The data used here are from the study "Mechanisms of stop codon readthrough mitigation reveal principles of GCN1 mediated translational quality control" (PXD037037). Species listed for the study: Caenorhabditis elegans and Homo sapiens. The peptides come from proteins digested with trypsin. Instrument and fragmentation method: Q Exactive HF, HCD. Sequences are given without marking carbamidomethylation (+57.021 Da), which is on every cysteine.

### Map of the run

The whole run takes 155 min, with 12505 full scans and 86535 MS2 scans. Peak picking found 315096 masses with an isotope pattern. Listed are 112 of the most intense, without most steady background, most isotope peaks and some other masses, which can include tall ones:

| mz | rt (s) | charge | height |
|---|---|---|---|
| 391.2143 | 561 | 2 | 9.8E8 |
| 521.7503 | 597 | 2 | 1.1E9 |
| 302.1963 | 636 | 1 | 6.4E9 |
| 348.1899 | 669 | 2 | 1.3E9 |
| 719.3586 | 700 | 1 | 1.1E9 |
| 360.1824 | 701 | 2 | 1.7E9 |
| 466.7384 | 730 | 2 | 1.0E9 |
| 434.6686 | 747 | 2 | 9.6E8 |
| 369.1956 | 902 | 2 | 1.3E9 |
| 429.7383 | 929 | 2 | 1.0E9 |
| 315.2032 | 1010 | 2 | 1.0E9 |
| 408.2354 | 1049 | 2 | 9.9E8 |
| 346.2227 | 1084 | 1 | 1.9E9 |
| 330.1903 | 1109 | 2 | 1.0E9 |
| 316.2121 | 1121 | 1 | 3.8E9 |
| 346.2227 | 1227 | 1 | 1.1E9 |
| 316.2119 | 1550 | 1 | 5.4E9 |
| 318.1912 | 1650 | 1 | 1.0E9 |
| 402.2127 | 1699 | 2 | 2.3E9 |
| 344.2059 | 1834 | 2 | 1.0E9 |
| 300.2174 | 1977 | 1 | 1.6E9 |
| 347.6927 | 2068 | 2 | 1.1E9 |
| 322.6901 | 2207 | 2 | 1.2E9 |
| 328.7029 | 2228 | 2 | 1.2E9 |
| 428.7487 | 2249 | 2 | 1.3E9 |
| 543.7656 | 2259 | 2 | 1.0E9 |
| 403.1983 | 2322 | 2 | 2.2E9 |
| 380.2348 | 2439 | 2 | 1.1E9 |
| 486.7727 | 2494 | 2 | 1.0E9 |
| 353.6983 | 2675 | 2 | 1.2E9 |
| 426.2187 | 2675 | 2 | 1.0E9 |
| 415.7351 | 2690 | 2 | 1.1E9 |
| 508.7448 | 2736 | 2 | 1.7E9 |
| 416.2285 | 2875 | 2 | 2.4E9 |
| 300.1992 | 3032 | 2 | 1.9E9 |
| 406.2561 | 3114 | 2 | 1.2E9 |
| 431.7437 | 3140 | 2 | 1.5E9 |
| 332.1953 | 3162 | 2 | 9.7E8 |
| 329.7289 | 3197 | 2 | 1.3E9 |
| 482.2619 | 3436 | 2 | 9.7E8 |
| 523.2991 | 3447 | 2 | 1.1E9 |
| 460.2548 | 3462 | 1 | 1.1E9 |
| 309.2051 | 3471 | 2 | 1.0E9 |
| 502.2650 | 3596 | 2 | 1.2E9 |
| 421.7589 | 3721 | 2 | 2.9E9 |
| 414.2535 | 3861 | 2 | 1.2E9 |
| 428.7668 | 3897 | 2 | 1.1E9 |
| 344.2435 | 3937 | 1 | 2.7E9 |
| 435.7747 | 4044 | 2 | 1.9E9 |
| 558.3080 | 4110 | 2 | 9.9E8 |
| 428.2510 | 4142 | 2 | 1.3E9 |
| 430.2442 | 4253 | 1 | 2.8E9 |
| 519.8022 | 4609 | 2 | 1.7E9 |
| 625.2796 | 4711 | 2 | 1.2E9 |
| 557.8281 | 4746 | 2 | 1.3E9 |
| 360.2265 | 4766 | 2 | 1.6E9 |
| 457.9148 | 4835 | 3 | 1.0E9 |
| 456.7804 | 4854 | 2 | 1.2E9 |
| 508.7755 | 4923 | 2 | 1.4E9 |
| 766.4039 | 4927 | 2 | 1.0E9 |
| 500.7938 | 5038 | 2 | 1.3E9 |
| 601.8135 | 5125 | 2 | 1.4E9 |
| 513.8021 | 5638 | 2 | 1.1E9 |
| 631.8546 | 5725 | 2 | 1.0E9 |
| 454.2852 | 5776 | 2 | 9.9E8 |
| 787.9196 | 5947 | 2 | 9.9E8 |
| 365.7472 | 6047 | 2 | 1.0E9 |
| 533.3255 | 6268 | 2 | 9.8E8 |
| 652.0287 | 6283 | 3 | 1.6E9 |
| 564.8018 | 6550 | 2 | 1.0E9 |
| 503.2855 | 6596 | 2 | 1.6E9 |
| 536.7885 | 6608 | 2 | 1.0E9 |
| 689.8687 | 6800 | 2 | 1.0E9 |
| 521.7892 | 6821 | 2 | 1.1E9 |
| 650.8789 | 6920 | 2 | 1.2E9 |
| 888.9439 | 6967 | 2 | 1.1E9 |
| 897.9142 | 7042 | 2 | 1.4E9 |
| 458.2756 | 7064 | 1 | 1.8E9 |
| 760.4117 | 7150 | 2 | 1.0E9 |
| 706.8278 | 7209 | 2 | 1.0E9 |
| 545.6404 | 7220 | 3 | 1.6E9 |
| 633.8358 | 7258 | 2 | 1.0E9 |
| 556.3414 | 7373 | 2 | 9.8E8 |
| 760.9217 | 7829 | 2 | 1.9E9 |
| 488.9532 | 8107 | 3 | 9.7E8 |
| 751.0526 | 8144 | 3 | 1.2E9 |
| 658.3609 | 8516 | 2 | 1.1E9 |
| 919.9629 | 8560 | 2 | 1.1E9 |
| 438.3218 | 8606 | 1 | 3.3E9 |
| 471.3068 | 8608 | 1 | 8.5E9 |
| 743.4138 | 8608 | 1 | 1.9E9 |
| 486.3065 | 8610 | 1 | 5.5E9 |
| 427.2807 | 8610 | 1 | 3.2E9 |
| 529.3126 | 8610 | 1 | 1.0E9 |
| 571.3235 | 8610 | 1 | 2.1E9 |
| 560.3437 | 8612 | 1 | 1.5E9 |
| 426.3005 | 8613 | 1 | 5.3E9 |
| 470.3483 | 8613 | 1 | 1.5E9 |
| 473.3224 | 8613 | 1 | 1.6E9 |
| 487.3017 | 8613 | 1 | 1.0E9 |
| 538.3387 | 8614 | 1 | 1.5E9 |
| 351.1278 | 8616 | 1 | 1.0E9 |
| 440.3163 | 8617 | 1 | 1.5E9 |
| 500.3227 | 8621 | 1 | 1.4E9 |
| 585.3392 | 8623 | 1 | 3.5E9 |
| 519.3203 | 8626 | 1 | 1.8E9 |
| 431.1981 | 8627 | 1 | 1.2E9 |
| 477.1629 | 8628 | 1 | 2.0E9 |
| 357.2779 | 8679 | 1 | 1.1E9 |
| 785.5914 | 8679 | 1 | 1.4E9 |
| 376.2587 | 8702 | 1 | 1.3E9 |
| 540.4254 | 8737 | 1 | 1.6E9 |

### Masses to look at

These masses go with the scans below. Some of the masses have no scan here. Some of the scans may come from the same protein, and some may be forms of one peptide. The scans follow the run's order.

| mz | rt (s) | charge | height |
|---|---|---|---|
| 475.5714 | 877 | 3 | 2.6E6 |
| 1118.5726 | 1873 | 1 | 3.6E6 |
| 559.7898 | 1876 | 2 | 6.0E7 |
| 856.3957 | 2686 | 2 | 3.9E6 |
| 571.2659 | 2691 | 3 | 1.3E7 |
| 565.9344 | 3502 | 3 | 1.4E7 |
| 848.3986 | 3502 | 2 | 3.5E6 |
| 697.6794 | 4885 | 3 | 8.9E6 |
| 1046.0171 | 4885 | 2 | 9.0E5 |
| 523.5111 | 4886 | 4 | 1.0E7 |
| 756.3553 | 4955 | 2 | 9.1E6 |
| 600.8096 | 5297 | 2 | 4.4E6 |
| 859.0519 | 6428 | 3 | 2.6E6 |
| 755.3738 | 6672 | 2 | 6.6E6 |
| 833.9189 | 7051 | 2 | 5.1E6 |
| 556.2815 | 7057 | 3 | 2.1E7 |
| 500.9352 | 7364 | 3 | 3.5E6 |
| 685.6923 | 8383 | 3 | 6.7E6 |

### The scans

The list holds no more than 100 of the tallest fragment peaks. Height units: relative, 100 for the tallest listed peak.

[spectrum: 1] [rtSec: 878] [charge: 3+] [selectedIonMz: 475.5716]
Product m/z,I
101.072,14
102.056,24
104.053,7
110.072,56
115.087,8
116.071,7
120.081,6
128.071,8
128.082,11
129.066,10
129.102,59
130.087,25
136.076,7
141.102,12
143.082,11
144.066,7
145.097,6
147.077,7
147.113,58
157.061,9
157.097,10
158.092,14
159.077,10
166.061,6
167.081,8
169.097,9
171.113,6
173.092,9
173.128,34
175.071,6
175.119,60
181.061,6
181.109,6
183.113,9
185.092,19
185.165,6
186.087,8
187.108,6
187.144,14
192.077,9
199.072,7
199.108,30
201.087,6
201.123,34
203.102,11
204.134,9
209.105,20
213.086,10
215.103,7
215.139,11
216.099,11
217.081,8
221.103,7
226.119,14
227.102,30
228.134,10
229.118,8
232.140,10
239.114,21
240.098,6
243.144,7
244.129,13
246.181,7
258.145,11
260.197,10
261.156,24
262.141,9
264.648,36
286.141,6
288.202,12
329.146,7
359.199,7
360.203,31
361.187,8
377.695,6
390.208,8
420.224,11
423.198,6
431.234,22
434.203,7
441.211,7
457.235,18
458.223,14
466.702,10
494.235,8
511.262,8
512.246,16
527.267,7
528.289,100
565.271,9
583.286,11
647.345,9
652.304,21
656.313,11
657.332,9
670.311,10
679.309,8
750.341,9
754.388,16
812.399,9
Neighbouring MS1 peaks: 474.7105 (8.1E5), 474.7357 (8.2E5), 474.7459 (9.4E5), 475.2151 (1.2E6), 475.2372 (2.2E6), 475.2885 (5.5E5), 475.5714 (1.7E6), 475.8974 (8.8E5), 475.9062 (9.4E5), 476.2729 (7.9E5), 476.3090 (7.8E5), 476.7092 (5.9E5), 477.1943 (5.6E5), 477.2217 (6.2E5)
Matches:
* HTTTAASPEPAGQR selected as M+1 - almost certain, 99%
Identified fragments: y5 = 528.289, y1 = 175.119, imm H = 110.072, y5++ = 264.648, y3 = 360.203, imm E = 102.056, y4 = 431.234, b7-H2O = 652.304, b2 = 239.114, b5 = 512.246, y7 = 754.388, y1-NH3 = 158.092, internal PAG = 226.119, imm Q = 101.072, internal TAA = 244.129, b6 = 583.286, b7 = 670.311, y6 = 657.332, b6-H2O = 565.271, b5-H2O = 494.235, y5-NH3 = 511.262, b4 = 441.211, b2-H2O = 221.103, b4-H2O = 423.198, y7++ = 377.695

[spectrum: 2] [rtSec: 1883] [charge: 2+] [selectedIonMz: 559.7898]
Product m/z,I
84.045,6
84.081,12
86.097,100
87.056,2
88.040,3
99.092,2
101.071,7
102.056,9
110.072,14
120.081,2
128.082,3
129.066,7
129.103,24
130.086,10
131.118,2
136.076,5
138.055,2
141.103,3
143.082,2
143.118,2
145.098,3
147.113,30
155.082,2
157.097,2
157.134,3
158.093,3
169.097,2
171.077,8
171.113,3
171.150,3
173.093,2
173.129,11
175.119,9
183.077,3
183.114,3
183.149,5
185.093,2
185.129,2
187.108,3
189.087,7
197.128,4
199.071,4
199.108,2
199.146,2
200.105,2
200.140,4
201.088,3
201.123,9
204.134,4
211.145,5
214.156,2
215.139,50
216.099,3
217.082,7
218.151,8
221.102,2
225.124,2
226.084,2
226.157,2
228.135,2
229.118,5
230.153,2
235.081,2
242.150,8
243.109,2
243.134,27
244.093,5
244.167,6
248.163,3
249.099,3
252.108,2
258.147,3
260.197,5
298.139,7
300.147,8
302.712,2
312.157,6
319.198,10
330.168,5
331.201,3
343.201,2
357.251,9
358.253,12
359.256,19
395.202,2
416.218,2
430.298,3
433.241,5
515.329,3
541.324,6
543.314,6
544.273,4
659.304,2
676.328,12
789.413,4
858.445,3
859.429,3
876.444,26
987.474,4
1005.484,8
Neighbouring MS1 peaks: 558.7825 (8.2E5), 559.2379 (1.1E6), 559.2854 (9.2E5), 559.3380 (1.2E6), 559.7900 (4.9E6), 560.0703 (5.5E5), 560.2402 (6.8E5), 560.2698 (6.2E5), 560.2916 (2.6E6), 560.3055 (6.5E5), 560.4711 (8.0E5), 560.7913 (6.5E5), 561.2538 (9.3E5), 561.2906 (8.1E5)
Matches:
* IESLDQNTAK - almost certain, 99%
Identified fragments: imm L/I = 86.097, a2 = 215.139, y1 = 147.113, b2 = 243.134, y8 = 876.444, y1-H2O = 129.103, y6 = 676.328, imm K-NH3 = 84.081, y1-NH3 = 130.086, y3 = 319.198, imm E = 102.056, y2-NH3 = 201.123, y9 = 1005.484, y2 = 218.151, internal ES = 217.082, internal ES-CO = 189.087, imm Q = 101.071, imm E-H2O = 84.045, b3-H2O = 312.157, internal DQ = 244.093, y4 = 433.241, internal LD = 229.118, b3 = 330.168, y7 = 789.413, y9-H2O = 987.474, y5-NH3 = 544.273, y2-H2O = 200.140, internal ES-H2O = 199.071, internal NT = 216.099, internal TA-CO = 145.098, imm D = 88.040, internal TA = 173.093, internal TA-H2O = 155.082, y4-NH3 = 416.218, y6-NH3 = 659.304, imm N = 87.056, internal QN = 243.109, b2-H2O = 225.124

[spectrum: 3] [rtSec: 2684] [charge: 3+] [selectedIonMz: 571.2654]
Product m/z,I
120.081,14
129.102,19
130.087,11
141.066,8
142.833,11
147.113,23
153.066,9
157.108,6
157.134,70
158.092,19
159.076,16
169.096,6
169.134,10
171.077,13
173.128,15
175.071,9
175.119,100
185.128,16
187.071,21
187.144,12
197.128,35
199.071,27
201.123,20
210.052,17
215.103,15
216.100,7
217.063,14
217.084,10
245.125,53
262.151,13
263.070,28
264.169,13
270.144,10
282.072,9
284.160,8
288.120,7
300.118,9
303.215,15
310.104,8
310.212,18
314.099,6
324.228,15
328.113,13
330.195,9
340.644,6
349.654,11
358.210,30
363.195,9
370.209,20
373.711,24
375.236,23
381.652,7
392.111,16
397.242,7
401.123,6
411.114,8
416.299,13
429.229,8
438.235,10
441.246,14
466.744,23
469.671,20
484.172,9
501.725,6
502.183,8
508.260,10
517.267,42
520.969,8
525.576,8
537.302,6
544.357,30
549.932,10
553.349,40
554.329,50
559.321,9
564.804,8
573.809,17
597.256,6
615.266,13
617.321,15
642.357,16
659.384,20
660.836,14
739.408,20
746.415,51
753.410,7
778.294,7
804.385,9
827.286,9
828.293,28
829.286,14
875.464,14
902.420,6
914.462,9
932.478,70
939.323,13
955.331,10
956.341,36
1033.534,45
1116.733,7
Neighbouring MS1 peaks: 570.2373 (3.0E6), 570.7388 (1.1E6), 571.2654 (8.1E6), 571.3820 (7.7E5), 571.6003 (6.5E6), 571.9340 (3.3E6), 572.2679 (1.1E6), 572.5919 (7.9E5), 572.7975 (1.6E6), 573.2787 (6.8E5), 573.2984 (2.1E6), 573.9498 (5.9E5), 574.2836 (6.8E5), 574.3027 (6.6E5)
Matches:
* M(ox)DESSLTGESDQIRK - almost certain, 99%
Identified fragments: y8 = 932.478, y6 = 746.415, y9 = 1033.534, y9++ = 517.267, y4 = 544.357, b2 = 263.070, b2-CH4SO = 199.071, y6++ = 373.711, y1 = 147.113, y8++ = 466.744, y5 = 659.384, y1-H2O = 129.102, y10++ = 573.809, y5-NH3 = 642.357, b3 = 392.111, y11++ = 617.321, y2 = 303.215, y12++ = 660.836, y7 = 875.464, b6-CH4SO = 615.266, b3-CH4SO = 328.113, y3 = 416.299, y4-NH3++ = 264.169, y1-NH3 = 130.087, y9-H2O++ = 508.260, y7++ = 438.235, prec-CH4SO+++ = 549.932, y5++ = 330.195, y8-H2O = 914.462, y7-H2O++ = 429.229, y10-H2O++ = 564.804, internal TGE = 288.120

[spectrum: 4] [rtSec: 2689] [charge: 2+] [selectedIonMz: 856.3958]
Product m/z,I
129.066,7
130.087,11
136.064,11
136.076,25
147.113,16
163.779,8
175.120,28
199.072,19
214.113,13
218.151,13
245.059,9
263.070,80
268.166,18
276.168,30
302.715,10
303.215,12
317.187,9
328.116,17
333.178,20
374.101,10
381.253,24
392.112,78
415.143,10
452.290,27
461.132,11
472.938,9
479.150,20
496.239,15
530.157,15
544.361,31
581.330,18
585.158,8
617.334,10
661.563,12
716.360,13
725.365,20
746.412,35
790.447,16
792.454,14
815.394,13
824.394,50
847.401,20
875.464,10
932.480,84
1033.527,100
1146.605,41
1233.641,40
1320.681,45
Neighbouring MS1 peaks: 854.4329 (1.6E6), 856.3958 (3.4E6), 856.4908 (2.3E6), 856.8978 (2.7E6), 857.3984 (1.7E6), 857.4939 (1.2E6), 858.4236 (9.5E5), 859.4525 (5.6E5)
Same neutral mass as scan 3, in a different charge state and at about the same time. Recurring here: that scan's y1, y2, y4, y6, y7, y8, y9 and y11++.
Matches:
* M(ox)DESSLTGESDQIRK - almost certain, 99%
Identified fragments: y9 = 1033.527, y8 = 932.480, b2 = 263.070, b3 = 392.112, prec-CH4SO++ = 824.394, y12 = 1320.681, y10 = 1146.605, y11 = 1233.641, y6 = 746.412, y4 = 544.361, b4 = 479.150, y13++ = 725.365, prec-H2O++ = 847.401, b2-CH4SO = 199.072, b3-CH4SO = 328.116, y1 = 147.113, y13-H2O++ = 716.360, y2 = 303.215, y1-NH3 = 130.087, b4-H2O = 461.132, b4-CH4SO = 415.143, y11++ = 617.334, y7 = 875.464, b3-H2O = 374.101, b2-H2O = 245.059

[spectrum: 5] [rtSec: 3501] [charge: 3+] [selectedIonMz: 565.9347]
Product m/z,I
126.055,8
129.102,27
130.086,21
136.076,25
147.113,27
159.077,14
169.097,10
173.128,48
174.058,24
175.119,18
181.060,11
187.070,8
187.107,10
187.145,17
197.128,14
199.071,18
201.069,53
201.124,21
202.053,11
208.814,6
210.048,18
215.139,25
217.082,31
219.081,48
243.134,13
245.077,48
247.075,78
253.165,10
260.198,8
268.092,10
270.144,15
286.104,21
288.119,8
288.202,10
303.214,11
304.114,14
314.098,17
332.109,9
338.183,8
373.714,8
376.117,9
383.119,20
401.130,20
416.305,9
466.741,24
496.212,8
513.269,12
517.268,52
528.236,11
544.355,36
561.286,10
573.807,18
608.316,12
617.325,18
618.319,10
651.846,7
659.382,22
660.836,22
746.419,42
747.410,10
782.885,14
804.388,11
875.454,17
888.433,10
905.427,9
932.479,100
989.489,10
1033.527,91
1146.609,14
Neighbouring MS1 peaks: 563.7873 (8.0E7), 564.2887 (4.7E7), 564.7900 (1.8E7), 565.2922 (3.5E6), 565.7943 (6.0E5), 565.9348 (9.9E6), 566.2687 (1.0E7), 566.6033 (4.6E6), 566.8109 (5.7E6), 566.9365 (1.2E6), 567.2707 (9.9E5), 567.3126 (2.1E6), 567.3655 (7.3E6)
Compared with scan 3, the neutral mass is about 15.99 Da lighter. Recurring here: scan 3's y7, y8, y8++, y9, y9++, y10++, y11++ and y12++. Moved by the same mass: scan 3's b2 to 247.075, b3 to 376.117.
Matches:
* MDESSLTGESDQIRK - almost certain, 99%
Identified fragments: y8 = 932.479, y9 = 1033.527, b2 = 247.075, y9++ = 517.268, internal SL-CO = 173.128, a2 = 219.081, internal DE = 245.077, y6 = 746.419, y4 = 544.355, internal ES = 217.082, y1-H2O = 129.102, y1 = 147.113, internal LT = 215.139, y8++ = 466.741, y5 = 659.382, y12++ = 660.836, y1-NH3 = 130.086, internal SL = 201.124, internal ESS-H2O = 286.104, internal ES-H2O = 199.071, y11++ = 617.325, y10++ = 573.807, internal LT-CO = 187.145, internal DES-H2O = 314.098, y7 = 875.454, internal LT-H2O = 197.128, y10 = 1146.609, internal TG = 159.077, y14++ = 782.885, internal ESS = 304.114, y11-H2O++ = 608.316, y2 = 303.214, internal DES = 332.109, b3 = 376.117, internal GE = 187.070, internal TGE = 288.119, y6++ = 373.714

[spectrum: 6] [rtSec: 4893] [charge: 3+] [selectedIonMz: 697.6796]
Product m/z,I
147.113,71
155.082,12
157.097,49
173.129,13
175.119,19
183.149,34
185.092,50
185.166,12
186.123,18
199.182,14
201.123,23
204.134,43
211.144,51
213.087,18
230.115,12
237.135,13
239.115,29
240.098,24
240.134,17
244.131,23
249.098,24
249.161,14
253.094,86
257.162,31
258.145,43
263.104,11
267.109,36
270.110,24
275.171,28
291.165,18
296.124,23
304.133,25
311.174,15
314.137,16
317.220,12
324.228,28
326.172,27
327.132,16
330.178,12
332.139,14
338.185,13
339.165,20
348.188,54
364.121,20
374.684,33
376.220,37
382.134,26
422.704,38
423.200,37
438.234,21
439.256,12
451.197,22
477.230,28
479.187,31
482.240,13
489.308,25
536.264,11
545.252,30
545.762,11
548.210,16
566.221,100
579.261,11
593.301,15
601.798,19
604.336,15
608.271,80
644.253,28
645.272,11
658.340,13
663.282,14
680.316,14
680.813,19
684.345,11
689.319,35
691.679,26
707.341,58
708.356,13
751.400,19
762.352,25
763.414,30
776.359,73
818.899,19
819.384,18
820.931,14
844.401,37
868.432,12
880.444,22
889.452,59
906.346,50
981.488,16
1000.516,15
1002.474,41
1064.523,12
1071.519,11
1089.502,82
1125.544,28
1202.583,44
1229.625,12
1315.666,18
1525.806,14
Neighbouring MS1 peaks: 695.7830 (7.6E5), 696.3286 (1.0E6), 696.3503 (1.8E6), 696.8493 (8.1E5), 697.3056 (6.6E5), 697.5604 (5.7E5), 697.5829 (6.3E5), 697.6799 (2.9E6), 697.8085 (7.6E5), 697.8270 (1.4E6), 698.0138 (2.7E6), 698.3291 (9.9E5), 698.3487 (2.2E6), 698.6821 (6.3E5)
Matches:
* SPEHDPIILSGTHVMEGSGK - almost certain, 99%
Identified fragments: b5 = 566.221, internal HD = 253.094, y11 = 1089.502, y6 = 608.271, b7 = 776.359, y1 = 147.113, b8 = 889.452, y7 = 707.341, y4 = 348.188, internal PI = 211.144, b2 = 185.092, a2 = 157.097, y12 = 1202.583, internal LSG = 258.145, y2 = 204.134, y10 = 1002.474, y8++ = 422.704, a4 = 423.200, y8 = 844.401, internal EH = 267.109, y7-H2O = 689.319, internal PI-CO = 183.149, internal PEHD = 479.187, y11++ = 545.252, y15++ = 763.414, y5++ = 239.115, y5 = 477.230, internal PII = 324.228, internal DPI = 326.172, prec-H2O+++ = 691.679, internal EHD = 382.134, internal EH-H2O = 249.098, b3-H2O = 296.124, internal LS = 201.123, b4 = 451.197, y17-H2O++ = 880.444, y12++ = 601.798, y13 = 1315.666, y2-H2O = 186.123, y3 = 291.165, internal DP = 213.087, internal LSG-H2O = 240.134, b5-H2O = 548.210, b3 = 314.137, y17+++ = 593.301, y15 = 1525.806, y16++ = 820.931, b6++ = 332.139, b6 = 663.282, internal THV = 338.185, internal HV = 237.135, y13++ = 658.340, internal LS-CO = 173.129, y5-H2O++ = 230.115, internal DPII = 439.256, y4-H2O = 330.178, b12-H2O = 1229.625, b6-H2O = 645.272

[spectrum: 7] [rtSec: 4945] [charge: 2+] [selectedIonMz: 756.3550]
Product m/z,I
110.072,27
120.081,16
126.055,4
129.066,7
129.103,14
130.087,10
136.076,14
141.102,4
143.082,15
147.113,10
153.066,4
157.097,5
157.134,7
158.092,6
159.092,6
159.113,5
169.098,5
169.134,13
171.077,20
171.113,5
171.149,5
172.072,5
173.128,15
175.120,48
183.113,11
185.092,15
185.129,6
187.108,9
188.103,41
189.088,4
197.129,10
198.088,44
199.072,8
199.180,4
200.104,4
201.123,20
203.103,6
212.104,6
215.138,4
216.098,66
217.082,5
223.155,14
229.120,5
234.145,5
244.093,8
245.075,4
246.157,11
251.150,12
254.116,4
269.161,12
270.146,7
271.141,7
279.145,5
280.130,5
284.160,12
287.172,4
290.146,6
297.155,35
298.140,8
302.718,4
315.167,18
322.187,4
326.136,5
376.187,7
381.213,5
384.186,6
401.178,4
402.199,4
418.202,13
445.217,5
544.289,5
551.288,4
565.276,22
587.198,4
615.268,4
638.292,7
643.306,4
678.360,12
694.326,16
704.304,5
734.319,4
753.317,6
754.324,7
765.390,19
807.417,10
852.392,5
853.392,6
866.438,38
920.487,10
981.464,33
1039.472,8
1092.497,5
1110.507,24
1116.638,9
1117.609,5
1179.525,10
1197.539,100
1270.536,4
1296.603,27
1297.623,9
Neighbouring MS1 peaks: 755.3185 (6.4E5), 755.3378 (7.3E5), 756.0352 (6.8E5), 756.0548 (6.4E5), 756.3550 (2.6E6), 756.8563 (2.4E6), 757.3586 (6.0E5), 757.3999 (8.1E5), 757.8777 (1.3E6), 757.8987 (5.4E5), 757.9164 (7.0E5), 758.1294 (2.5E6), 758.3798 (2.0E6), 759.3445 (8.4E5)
Matches:
* NTVSEDTSLFQDR - almost certain, 99%
Identified fragments: y10 = 1197.539, b2 = 216.098, y1 = 175.120, b2-H2O = 198.088, a2 = 188.103, y7 = 866.438, b3-H2O = 297.155, y8 = 981.464, y11 = 1296.603, y9 = 1110.507, y4 = 565.276, internal TV = 201.123, internal TS-H2O = 171.077, y6 = 765.390, b3 = 315.167, imm F = 120.081, internal TV-CO = 173.128, y3 = 418.202, y5 = 678.360, internal TV-H2O = 183.113, y10-H2O = 1179.525, internal VS = 187.108, b2-NH3 = 199.072, internal QD = 244.093, b3-NH3 = 298.140, y2 = 290.146, y1-NH3 = 158.092, b4-H2O = 384.186, y9-H2O = 1092.497, internal VS-H2O = 169.098, internal SE = 217.082, internal VS-CO = 159.113, b4 = 402.199, internal ED = 245.075, y3-NH3 = 401.178, a3 = 287.172, internal TS = 189.088

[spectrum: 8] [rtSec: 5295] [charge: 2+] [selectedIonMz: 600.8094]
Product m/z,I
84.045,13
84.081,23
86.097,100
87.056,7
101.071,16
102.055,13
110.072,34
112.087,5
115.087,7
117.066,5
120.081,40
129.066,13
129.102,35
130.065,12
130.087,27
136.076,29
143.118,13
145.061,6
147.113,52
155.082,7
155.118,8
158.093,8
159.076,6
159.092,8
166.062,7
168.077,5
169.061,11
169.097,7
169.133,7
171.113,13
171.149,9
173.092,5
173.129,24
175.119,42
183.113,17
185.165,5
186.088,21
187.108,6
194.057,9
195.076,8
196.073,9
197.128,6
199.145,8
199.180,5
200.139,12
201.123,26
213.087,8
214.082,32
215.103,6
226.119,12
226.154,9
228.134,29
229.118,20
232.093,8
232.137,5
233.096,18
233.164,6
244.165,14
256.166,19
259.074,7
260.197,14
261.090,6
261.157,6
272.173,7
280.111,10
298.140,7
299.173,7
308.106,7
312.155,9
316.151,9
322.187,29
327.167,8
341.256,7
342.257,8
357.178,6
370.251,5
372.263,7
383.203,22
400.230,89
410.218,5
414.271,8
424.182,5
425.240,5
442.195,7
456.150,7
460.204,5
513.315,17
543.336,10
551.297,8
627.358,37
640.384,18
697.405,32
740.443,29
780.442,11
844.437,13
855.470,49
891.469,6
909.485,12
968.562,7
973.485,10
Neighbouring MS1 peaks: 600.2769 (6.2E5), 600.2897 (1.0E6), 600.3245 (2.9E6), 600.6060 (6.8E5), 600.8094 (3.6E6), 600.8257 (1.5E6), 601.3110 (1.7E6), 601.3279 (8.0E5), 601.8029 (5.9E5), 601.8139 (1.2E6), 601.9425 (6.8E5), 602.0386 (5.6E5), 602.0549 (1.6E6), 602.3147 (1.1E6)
Matches:
* GAVEM(ox)GPPWIK - almost certain, 99%
Identified fragments: imm L/I = 86.097, y1 = 147.113, y1-H2O = 129.102, y6 = 697.405, b3 = 228.134, y1-NH3 = 130.087, imm K-NH3 = 84.081, y5 = 640.384, a2 = 101.071, y2 = 260.197, b2 = 129.066, imm E = 102.055, y7 = 844.437, imm E-H2O = 84.045, a3 = 200.139, y8-CH4SO = 909.485, y7-CH4SO = 780.442, y4 = 543.336, y8 = 973.485, imm W = 159.092, b4 = 357.178
Likely also present: GSSLDLNIPQR/2 at m/z 600.32, with b2 = 145.061, y1 = 175.119, b3 = 232.093, y3 = 400.230, b5 = 460.204, y4 = 513.315, y5 = 627.358, y6 = 740.443, y7 = 855.470

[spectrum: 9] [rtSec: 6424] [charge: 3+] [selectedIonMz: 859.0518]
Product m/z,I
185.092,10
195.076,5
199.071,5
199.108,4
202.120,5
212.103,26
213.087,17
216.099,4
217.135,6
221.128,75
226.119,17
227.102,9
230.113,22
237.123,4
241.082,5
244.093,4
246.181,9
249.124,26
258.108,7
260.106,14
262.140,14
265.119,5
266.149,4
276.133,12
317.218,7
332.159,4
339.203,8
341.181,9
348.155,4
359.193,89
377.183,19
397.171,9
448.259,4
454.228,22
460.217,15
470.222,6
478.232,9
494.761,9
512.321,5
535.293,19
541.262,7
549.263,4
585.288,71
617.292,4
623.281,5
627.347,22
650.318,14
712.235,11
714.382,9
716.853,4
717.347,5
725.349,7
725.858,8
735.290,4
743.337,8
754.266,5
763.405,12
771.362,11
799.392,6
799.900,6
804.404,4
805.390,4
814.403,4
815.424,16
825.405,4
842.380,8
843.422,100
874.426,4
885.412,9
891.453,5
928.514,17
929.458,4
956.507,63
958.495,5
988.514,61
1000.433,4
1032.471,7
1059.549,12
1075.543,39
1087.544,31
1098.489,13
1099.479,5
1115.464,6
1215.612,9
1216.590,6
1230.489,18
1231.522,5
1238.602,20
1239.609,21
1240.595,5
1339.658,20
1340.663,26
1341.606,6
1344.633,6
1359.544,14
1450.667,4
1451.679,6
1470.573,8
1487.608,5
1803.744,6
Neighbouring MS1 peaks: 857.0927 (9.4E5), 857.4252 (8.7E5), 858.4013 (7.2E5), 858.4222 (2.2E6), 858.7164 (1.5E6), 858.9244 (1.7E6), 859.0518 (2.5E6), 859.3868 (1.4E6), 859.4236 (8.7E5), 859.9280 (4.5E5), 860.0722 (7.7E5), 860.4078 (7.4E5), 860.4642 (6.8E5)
Matches:
* RIIEDSEIMQEDDDNWPEPDK selected as M+1 - almost certain, 99%
Identified fragments: b7 = 843.422, y3 = 359.193, y5 = 585.288, b8 = 956.507, b9 = 1087.544, b5 = 627.347, y6-H2O++ = 377.183, y10 = 1230.489, a8 = 928.514, a7 = 815.424, y2 = 262.140, y11 = 1359.544, a9 = 1059.549, y6 = 771.362, y7 = 885.412, b10 = 1215.612, b6 = 714.382, y3-H2O = 341.181, y12-NH3 = 1470.573, b11 = 1344.633, y4-H2O = 470.222, y9 = 1115.464, b15 = 1803.744, b18-H2O++ = 1099.479, b4 = 512.321, y12 = 1487.608, y8 = 1000.433, y12-H2O++ = 735.290, b7-H2O = 825.405

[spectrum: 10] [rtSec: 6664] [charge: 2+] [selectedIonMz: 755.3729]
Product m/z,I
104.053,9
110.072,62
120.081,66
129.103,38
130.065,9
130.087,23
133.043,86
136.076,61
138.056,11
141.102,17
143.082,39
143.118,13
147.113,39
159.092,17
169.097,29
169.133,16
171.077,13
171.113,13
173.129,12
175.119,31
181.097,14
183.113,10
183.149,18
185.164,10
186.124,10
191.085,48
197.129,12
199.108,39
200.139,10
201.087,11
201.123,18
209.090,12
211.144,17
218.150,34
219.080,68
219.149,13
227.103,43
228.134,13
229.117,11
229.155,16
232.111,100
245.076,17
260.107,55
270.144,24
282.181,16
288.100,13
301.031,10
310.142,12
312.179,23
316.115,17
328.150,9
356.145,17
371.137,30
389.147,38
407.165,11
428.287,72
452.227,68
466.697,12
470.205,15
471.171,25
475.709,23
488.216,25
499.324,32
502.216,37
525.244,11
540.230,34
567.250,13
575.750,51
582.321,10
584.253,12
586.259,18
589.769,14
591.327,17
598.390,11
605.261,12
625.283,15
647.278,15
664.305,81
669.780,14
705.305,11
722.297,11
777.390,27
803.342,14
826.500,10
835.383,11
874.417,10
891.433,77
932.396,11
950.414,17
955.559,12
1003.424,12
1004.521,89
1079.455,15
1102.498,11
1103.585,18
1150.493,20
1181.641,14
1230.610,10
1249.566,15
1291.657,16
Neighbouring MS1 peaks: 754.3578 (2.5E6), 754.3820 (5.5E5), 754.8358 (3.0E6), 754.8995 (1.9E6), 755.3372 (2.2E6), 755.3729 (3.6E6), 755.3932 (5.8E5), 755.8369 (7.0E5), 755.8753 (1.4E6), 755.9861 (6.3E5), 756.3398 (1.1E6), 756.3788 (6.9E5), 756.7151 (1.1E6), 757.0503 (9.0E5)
Matches:
* SMSTVINLPDGGYR - almost certain, 99%
Identified fragments: y9 = 1004.521, y6 = 664.305, y8 = 891.433, b2 = 219.080, y4 = 452.227, imm Y = 136.076, a2 = 191.085, b4-H2O = 389.147, y1 = 175.119, y7 = 777.390, b5-H2O = 488.216, y10 = 1103.585, y12 = 1291.657, y6-NH3 = 647.278, b3-H2O = 288.100, y5 = 567.250, imm M = 104.053

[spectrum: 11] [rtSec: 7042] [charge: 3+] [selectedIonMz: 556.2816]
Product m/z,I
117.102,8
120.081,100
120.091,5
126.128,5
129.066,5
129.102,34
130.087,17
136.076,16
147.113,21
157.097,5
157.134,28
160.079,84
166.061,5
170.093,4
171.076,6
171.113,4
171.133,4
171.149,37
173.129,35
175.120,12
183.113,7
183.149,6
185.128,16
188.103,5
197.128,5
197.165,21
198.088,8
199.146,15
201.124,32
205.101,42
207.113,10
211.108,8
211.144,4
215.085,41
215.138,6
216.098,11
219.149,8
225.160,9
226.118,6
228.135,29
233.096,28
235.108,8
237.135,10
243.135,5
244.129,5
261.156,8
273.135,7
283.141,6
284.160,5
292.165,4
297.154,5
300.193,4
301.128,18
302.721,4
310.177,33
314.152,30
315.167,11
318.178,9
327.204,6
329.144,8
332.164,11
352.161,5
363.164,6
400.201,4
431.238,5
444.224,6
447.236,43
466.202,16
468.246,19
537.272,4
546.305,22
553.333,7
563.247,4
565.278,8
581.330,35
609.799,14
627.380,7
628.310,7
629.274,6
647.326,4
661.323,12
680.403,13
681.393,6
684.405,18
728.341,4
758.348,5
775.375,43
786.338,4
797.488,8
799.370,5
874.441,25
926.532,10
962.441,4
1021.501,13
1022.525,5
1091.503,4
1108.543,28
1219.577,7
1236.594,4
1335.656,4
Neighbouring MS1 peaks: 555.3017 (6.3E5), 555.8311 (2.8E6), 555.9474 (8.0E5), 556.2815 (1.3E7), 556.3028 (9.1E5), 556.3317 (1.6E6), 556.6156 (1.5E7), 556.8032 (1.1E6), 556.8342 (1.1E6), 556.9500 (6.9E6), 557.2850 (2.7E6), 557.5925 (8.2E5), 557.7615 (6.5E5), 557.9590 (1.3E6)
Matches:
* MTVVQSFVNDVHYK - almost certain, 99%
Identified fragments: imm F = 120.081, y6 = 775.375, y3 = 447.236, a2 = 205.101, b2-H2O = 215.085, internal VV-CO = 171.149, internal TV-CO = 173.129, y1-H2O = 129.102, y2 = 310.177, internal TV = 201.124, b3-H2O = 314.152, internal VQ = 228.135, b2 = 233.096, y9 = 1108.543, y7 = 874.441, y4 = 546.305, y1 = 147.113, internal HY = 301.128, y1-NH3 = 130.087, imm Y = 136.076, internal NDVH = 466.202, internal VV = 199.146, y10-H2O++ = 609.799, y8 = 1021.501, y5 = 661.323, internal QS = 216.098, b3 = 332.164, internal VQS = 315.167, internal VH = 237.135, internal SF-CO = 207.113, internal SF = 235.108, internal QS-H2O = 198.088, internal VND = 329.144, y10-NH3 = 1219.577, internal TV-H2O = 183.113, internal HY-CO = 273.135, b6-H2O = 628.310, internal VVQ = 327.204, internal QSF = 363.164, internal VQS-H2O = 297.154, internal DVH = 352.161, internal QS-CO = 188.103, b4 = 431.238, y6-NH3 = 758.348, y10 = 1236.594, y2-H2O = 292.165, y11 = 1335.656, internal TVV = 300.193, internal VHY = 400.201

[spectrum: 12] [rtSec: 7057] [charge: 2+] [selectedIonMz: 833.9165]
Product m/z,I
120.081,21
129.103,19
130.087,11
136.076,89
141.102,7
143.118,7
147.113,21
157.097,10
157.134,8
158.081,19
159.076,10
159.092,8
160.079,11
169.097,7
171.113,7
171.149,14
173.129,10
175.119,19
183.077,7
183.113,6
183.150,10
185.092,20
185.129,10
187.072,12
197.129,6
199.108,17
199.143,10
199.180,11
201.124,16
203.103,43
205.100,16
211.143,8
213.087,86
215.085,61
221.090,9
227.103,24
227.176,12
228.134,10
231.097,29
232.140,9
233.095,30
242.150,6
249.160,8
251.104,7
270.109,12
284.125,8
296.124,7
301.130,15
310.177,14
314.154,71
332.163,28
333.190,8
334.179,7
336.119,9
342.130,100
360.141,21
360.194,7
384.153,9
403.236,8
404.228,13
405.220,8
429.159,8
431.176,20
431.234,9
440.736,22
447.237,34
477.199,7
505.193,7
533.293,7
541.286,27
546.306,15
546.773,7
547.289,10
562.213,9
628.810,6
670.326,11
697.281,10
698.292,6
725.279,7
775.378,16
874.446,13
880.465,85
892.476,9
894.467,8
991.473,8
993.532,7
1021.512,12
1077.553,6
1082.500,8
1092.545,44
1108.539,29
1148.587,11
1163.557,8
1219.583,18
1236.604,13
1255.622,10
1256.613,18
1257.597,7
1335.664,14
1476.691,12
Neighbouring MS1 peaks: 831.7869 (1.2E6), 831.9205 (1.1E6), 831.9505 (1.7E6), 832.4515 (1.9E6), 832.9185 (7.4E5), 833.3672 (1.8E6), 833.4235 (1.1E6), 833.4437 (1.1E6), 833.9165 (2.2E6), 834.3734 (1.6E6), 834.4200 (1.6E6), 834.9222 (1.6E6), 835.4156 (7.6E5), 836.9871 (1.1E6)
Same neutral mass as scan 11, in a different charge state and at about the same time. The peaks in common include scan 11's y3, y4, y6, y7, y8, y9, y10 and y11.
Matches:
* MTVVQSFVNDVHYK - almost certain, 99%
Identified fragments: imm Y = 136.076, b3-H2O = 314.154, b2-H2O = 215.085, y3 = 447.237, b2 = 233.095, y9 = 1108.539, b3 = 332.163, b5-H2O = 541.286, imm F = 120.081, y1 = 147.113, y1-H2O = 129.103, y10-NH3 = 1219.583, y6 = 775.378, a2 = 205.100, y4 = 546.306, y2 = 310.177, y11 = 1335.664, y10 = 1236.604, y7 = 874.446, y8 = 1021.512, y1-NH3 = 130.087, b12-H2O++ = 670.326, b4 = 431.234, a4 = 403.236, internal SFV = 334.179

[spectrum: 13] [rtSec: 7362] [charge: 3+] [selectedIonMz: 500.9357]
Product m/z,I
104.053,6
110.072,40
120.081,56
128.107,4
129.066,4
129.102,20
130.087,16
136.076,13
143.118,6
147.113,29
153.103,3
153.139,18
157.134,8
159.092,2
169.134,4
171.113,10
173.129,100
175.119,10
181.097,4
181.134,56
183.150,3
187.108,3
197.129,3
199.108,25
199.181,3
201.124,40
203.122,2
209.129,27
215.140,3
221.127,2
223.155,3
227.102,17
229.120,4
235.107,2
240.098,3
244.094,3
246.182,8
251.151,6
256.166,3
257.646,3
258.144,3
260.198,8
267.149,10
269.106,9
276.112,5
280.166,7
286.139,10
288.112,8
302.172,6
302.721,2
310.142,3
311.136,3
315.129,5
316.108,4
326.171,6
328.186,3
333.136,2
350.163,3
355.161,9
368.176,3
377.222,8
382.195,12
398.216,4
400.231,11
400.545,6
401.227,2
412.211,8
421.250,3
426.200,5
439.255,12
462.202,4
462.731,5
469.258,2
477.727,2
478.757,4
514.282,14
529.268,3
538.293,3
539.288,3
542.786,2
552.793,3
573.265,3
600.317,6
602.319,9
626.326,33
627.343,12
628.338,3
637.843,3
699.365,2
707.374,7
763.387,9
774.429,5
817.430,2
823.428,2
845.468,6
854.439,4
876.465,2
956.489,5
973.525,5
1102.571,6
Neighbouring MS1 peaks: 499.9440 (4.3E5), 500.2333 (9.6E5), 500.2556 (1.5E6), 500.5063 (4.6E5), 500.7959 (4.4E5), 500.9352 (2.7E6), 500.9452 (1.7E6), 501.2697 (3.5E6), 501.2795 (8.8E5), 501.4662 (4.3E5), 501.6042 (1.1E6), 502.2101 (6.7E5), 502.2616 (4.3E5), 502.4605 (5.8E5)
Matches:
* SLTPEQAFIHMVK - almost certain, 99%
Identified fragments: a2 = 173.129, imm F = 120.081, b2 = 201.124, imm H = 110.072, y1 = 147.113, internal TP = 199.108, y1-H2O = 129.102, internal PE = 227.102, y1-NH3 = 130.087, y4 = 514.282, internal TP-CO = 171.113, internal HM = 269.106, internal PEQ = 355.161, y2 = 246.182, y3 = 377.222, y7 = 845.468, y10+++ = 400.545, b3 = 302.172, y10++ = 600.317, y9 = 1102.571, internal IH = 251.151, imm M = 104.053, y8 = 973.525, y6 = 774.429, internal PEQA = 426.200, y8-NH3++ = 478.757, internal TP-H2O = 181.097, internal FIH = 398.216, internal PEQAF = 573.265, internal LT-H2O = 197.129, internal HMV = 368.176, internal LT = 215.140, internal IH-CO = 223.155, y4++ = 257.646, internal AFIH = 469.258, y9-H2O++ = 542.786

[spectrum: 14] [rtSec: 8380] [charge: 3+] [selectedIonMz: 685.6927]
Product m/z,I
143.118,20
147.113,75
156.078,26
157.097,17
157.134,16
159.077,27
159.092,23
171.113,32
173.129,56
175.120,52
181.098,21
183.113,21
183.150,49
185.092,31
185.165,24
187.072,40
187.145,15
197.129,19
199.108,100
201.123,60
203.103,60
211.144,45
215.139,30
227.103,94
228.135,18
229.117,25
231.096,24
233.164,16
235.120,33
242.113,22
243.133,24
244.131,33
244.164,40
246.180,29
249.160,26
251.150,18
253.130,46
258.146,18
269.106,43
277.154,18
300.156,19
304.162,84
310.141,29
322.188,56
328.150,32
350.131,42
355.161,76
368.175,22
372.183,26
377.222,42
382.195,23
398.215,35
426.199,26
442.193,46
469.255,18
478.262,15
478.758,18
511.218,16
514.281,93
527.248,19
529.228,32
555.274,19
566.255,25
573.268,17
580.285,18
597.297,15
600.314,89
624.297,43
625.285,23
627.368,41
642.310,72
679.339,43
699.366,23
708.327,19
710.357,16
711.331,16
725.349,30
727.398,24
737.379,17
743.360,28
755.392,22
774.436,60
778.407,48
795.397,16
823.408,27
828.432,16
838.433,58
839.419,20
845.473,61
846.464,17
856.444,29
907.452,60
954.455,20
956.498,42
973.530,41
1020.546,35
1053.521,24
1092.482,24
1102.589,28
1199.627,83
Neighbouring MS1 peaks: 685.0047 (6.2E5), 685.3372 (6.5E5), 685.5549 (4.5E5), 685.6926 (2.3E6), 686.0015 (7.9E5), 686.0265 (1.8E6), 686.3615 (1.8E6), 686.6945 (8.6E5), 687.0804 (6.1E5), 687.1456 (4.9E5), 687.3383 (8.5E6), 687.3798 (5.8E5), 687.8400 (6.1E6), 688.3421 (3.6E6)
Relative to scan 13, the neutral mass is about 554.27 Da heavier. Recurring here: that scan's y1, y2, y3, y4, y6, y7, y8 and y10++. Moved by the same mass: that scan's b2 to 755.392 (b7 here), b3 to 856.444 (b8 here).
Matches:
* LPTENSLTPEQAFIHMVK - almost certain, 98%
Identified fragments: y4 = 514.281, y10++ = 600.314, y10 = 1199.627, internal PEQ = 355.161, y1 = 147.113, b6 = 642.310, y7 = 845.473, y6 = 774.436, b8-H2O = 838.433, a2 = 183.150, internal PTEN = 442.193, b2 = 211.144, b6-H2O = 624.297, y3 = 377.222, y8-NH3 = 956.498, y8 = 973.530, y5 = 627.368, internal PTENS = 529.228, internal PTE = 328.150, b8 = 856.444, y2 = 246.180, internal PTE-H2O = 310.141, internal PEQA = 426.199, a7 = 727.398, b6-NH3 = 625.285, b7 = 755.392, internal HMV = 368.175, b8-NH3 = 839.419, b5 = 555.274, internal AFIH = 469.255, y8-NH3++ = 478.758, b7-H2O = 737.379, internal PEQAF = 573.268

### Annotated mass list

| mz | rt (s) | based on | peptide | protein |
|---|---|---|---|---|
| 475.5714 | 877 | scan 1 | HTTTAASPEPAGQR selected as M+1 | mca-3 |
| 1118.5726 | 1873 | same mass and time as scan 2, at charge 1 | IESLDQNTAK | mca-3 |
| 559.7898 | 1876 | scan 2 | IESLDQNTAK | mca-3 |
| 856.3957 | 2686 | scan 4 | M(ox)DESSLTGESDQIRK | mca-3 |
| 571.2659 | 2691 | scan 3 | M(ox)DESSLTGESDQIRK | mca-3 |
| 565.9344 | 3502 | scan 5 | MDESSLTGESDQIRK | mca-3 |
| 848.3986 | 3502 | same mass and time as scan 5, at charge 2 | MDESSLTGESDQIRK | mca-3 |
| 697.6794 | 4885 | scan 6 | SPEHDPIILSGTHVMEGSGK | mca-3 |
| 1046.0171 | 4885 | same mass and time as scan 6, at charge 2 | SPEHDPIILSGTHVMEGSGK | mca-3 |
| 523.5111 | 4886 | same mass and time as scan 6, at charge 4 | SPEHDPIILSGTHVMEGSGK | mca-3 |
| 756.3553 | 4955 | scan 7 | NTVSEDTSLFQDR | slc-36.1 |
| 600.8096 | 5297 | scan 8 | GAVEM(ox)GPPWIK | slc-36.1 |
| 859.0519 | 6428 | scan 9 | RIIEDSEIMQEDDDNWPEPDK selected as M+1 | mag-1 |
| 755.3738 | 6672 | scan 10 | SMSTVINLPDGGYR | mca-3 |
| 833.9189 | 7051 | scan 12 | MTVVQSFVNDVHYK | mca-3 |
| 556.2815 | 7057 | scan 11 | MTVVQSFVNDVHYK | mca-3 |
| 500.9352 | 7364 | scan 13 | SLTPEQAFIHMVK | slc-36.1 |
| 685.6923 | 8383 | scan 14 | LPTENSLTPEQAFIHMVK | slc-36.1 |

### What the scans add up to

- Scans 1, 2, 3, 4, 5, 6, 10, 11 and 12: 6 peptides of Calcium-transporting ATPase (mca-3, O76832). These scans cover residues 208-242, 442-455, 460-469, 541-554 and 1120-1133 of its 1237 residues.
- Scans 7, 8, 13 and 14: 4 peptides of Amino acid transporter transmembrane domain-containing protein (slc-36.1, O45936). These scans cover residues 30-60 and 124-134 of its 455 residues.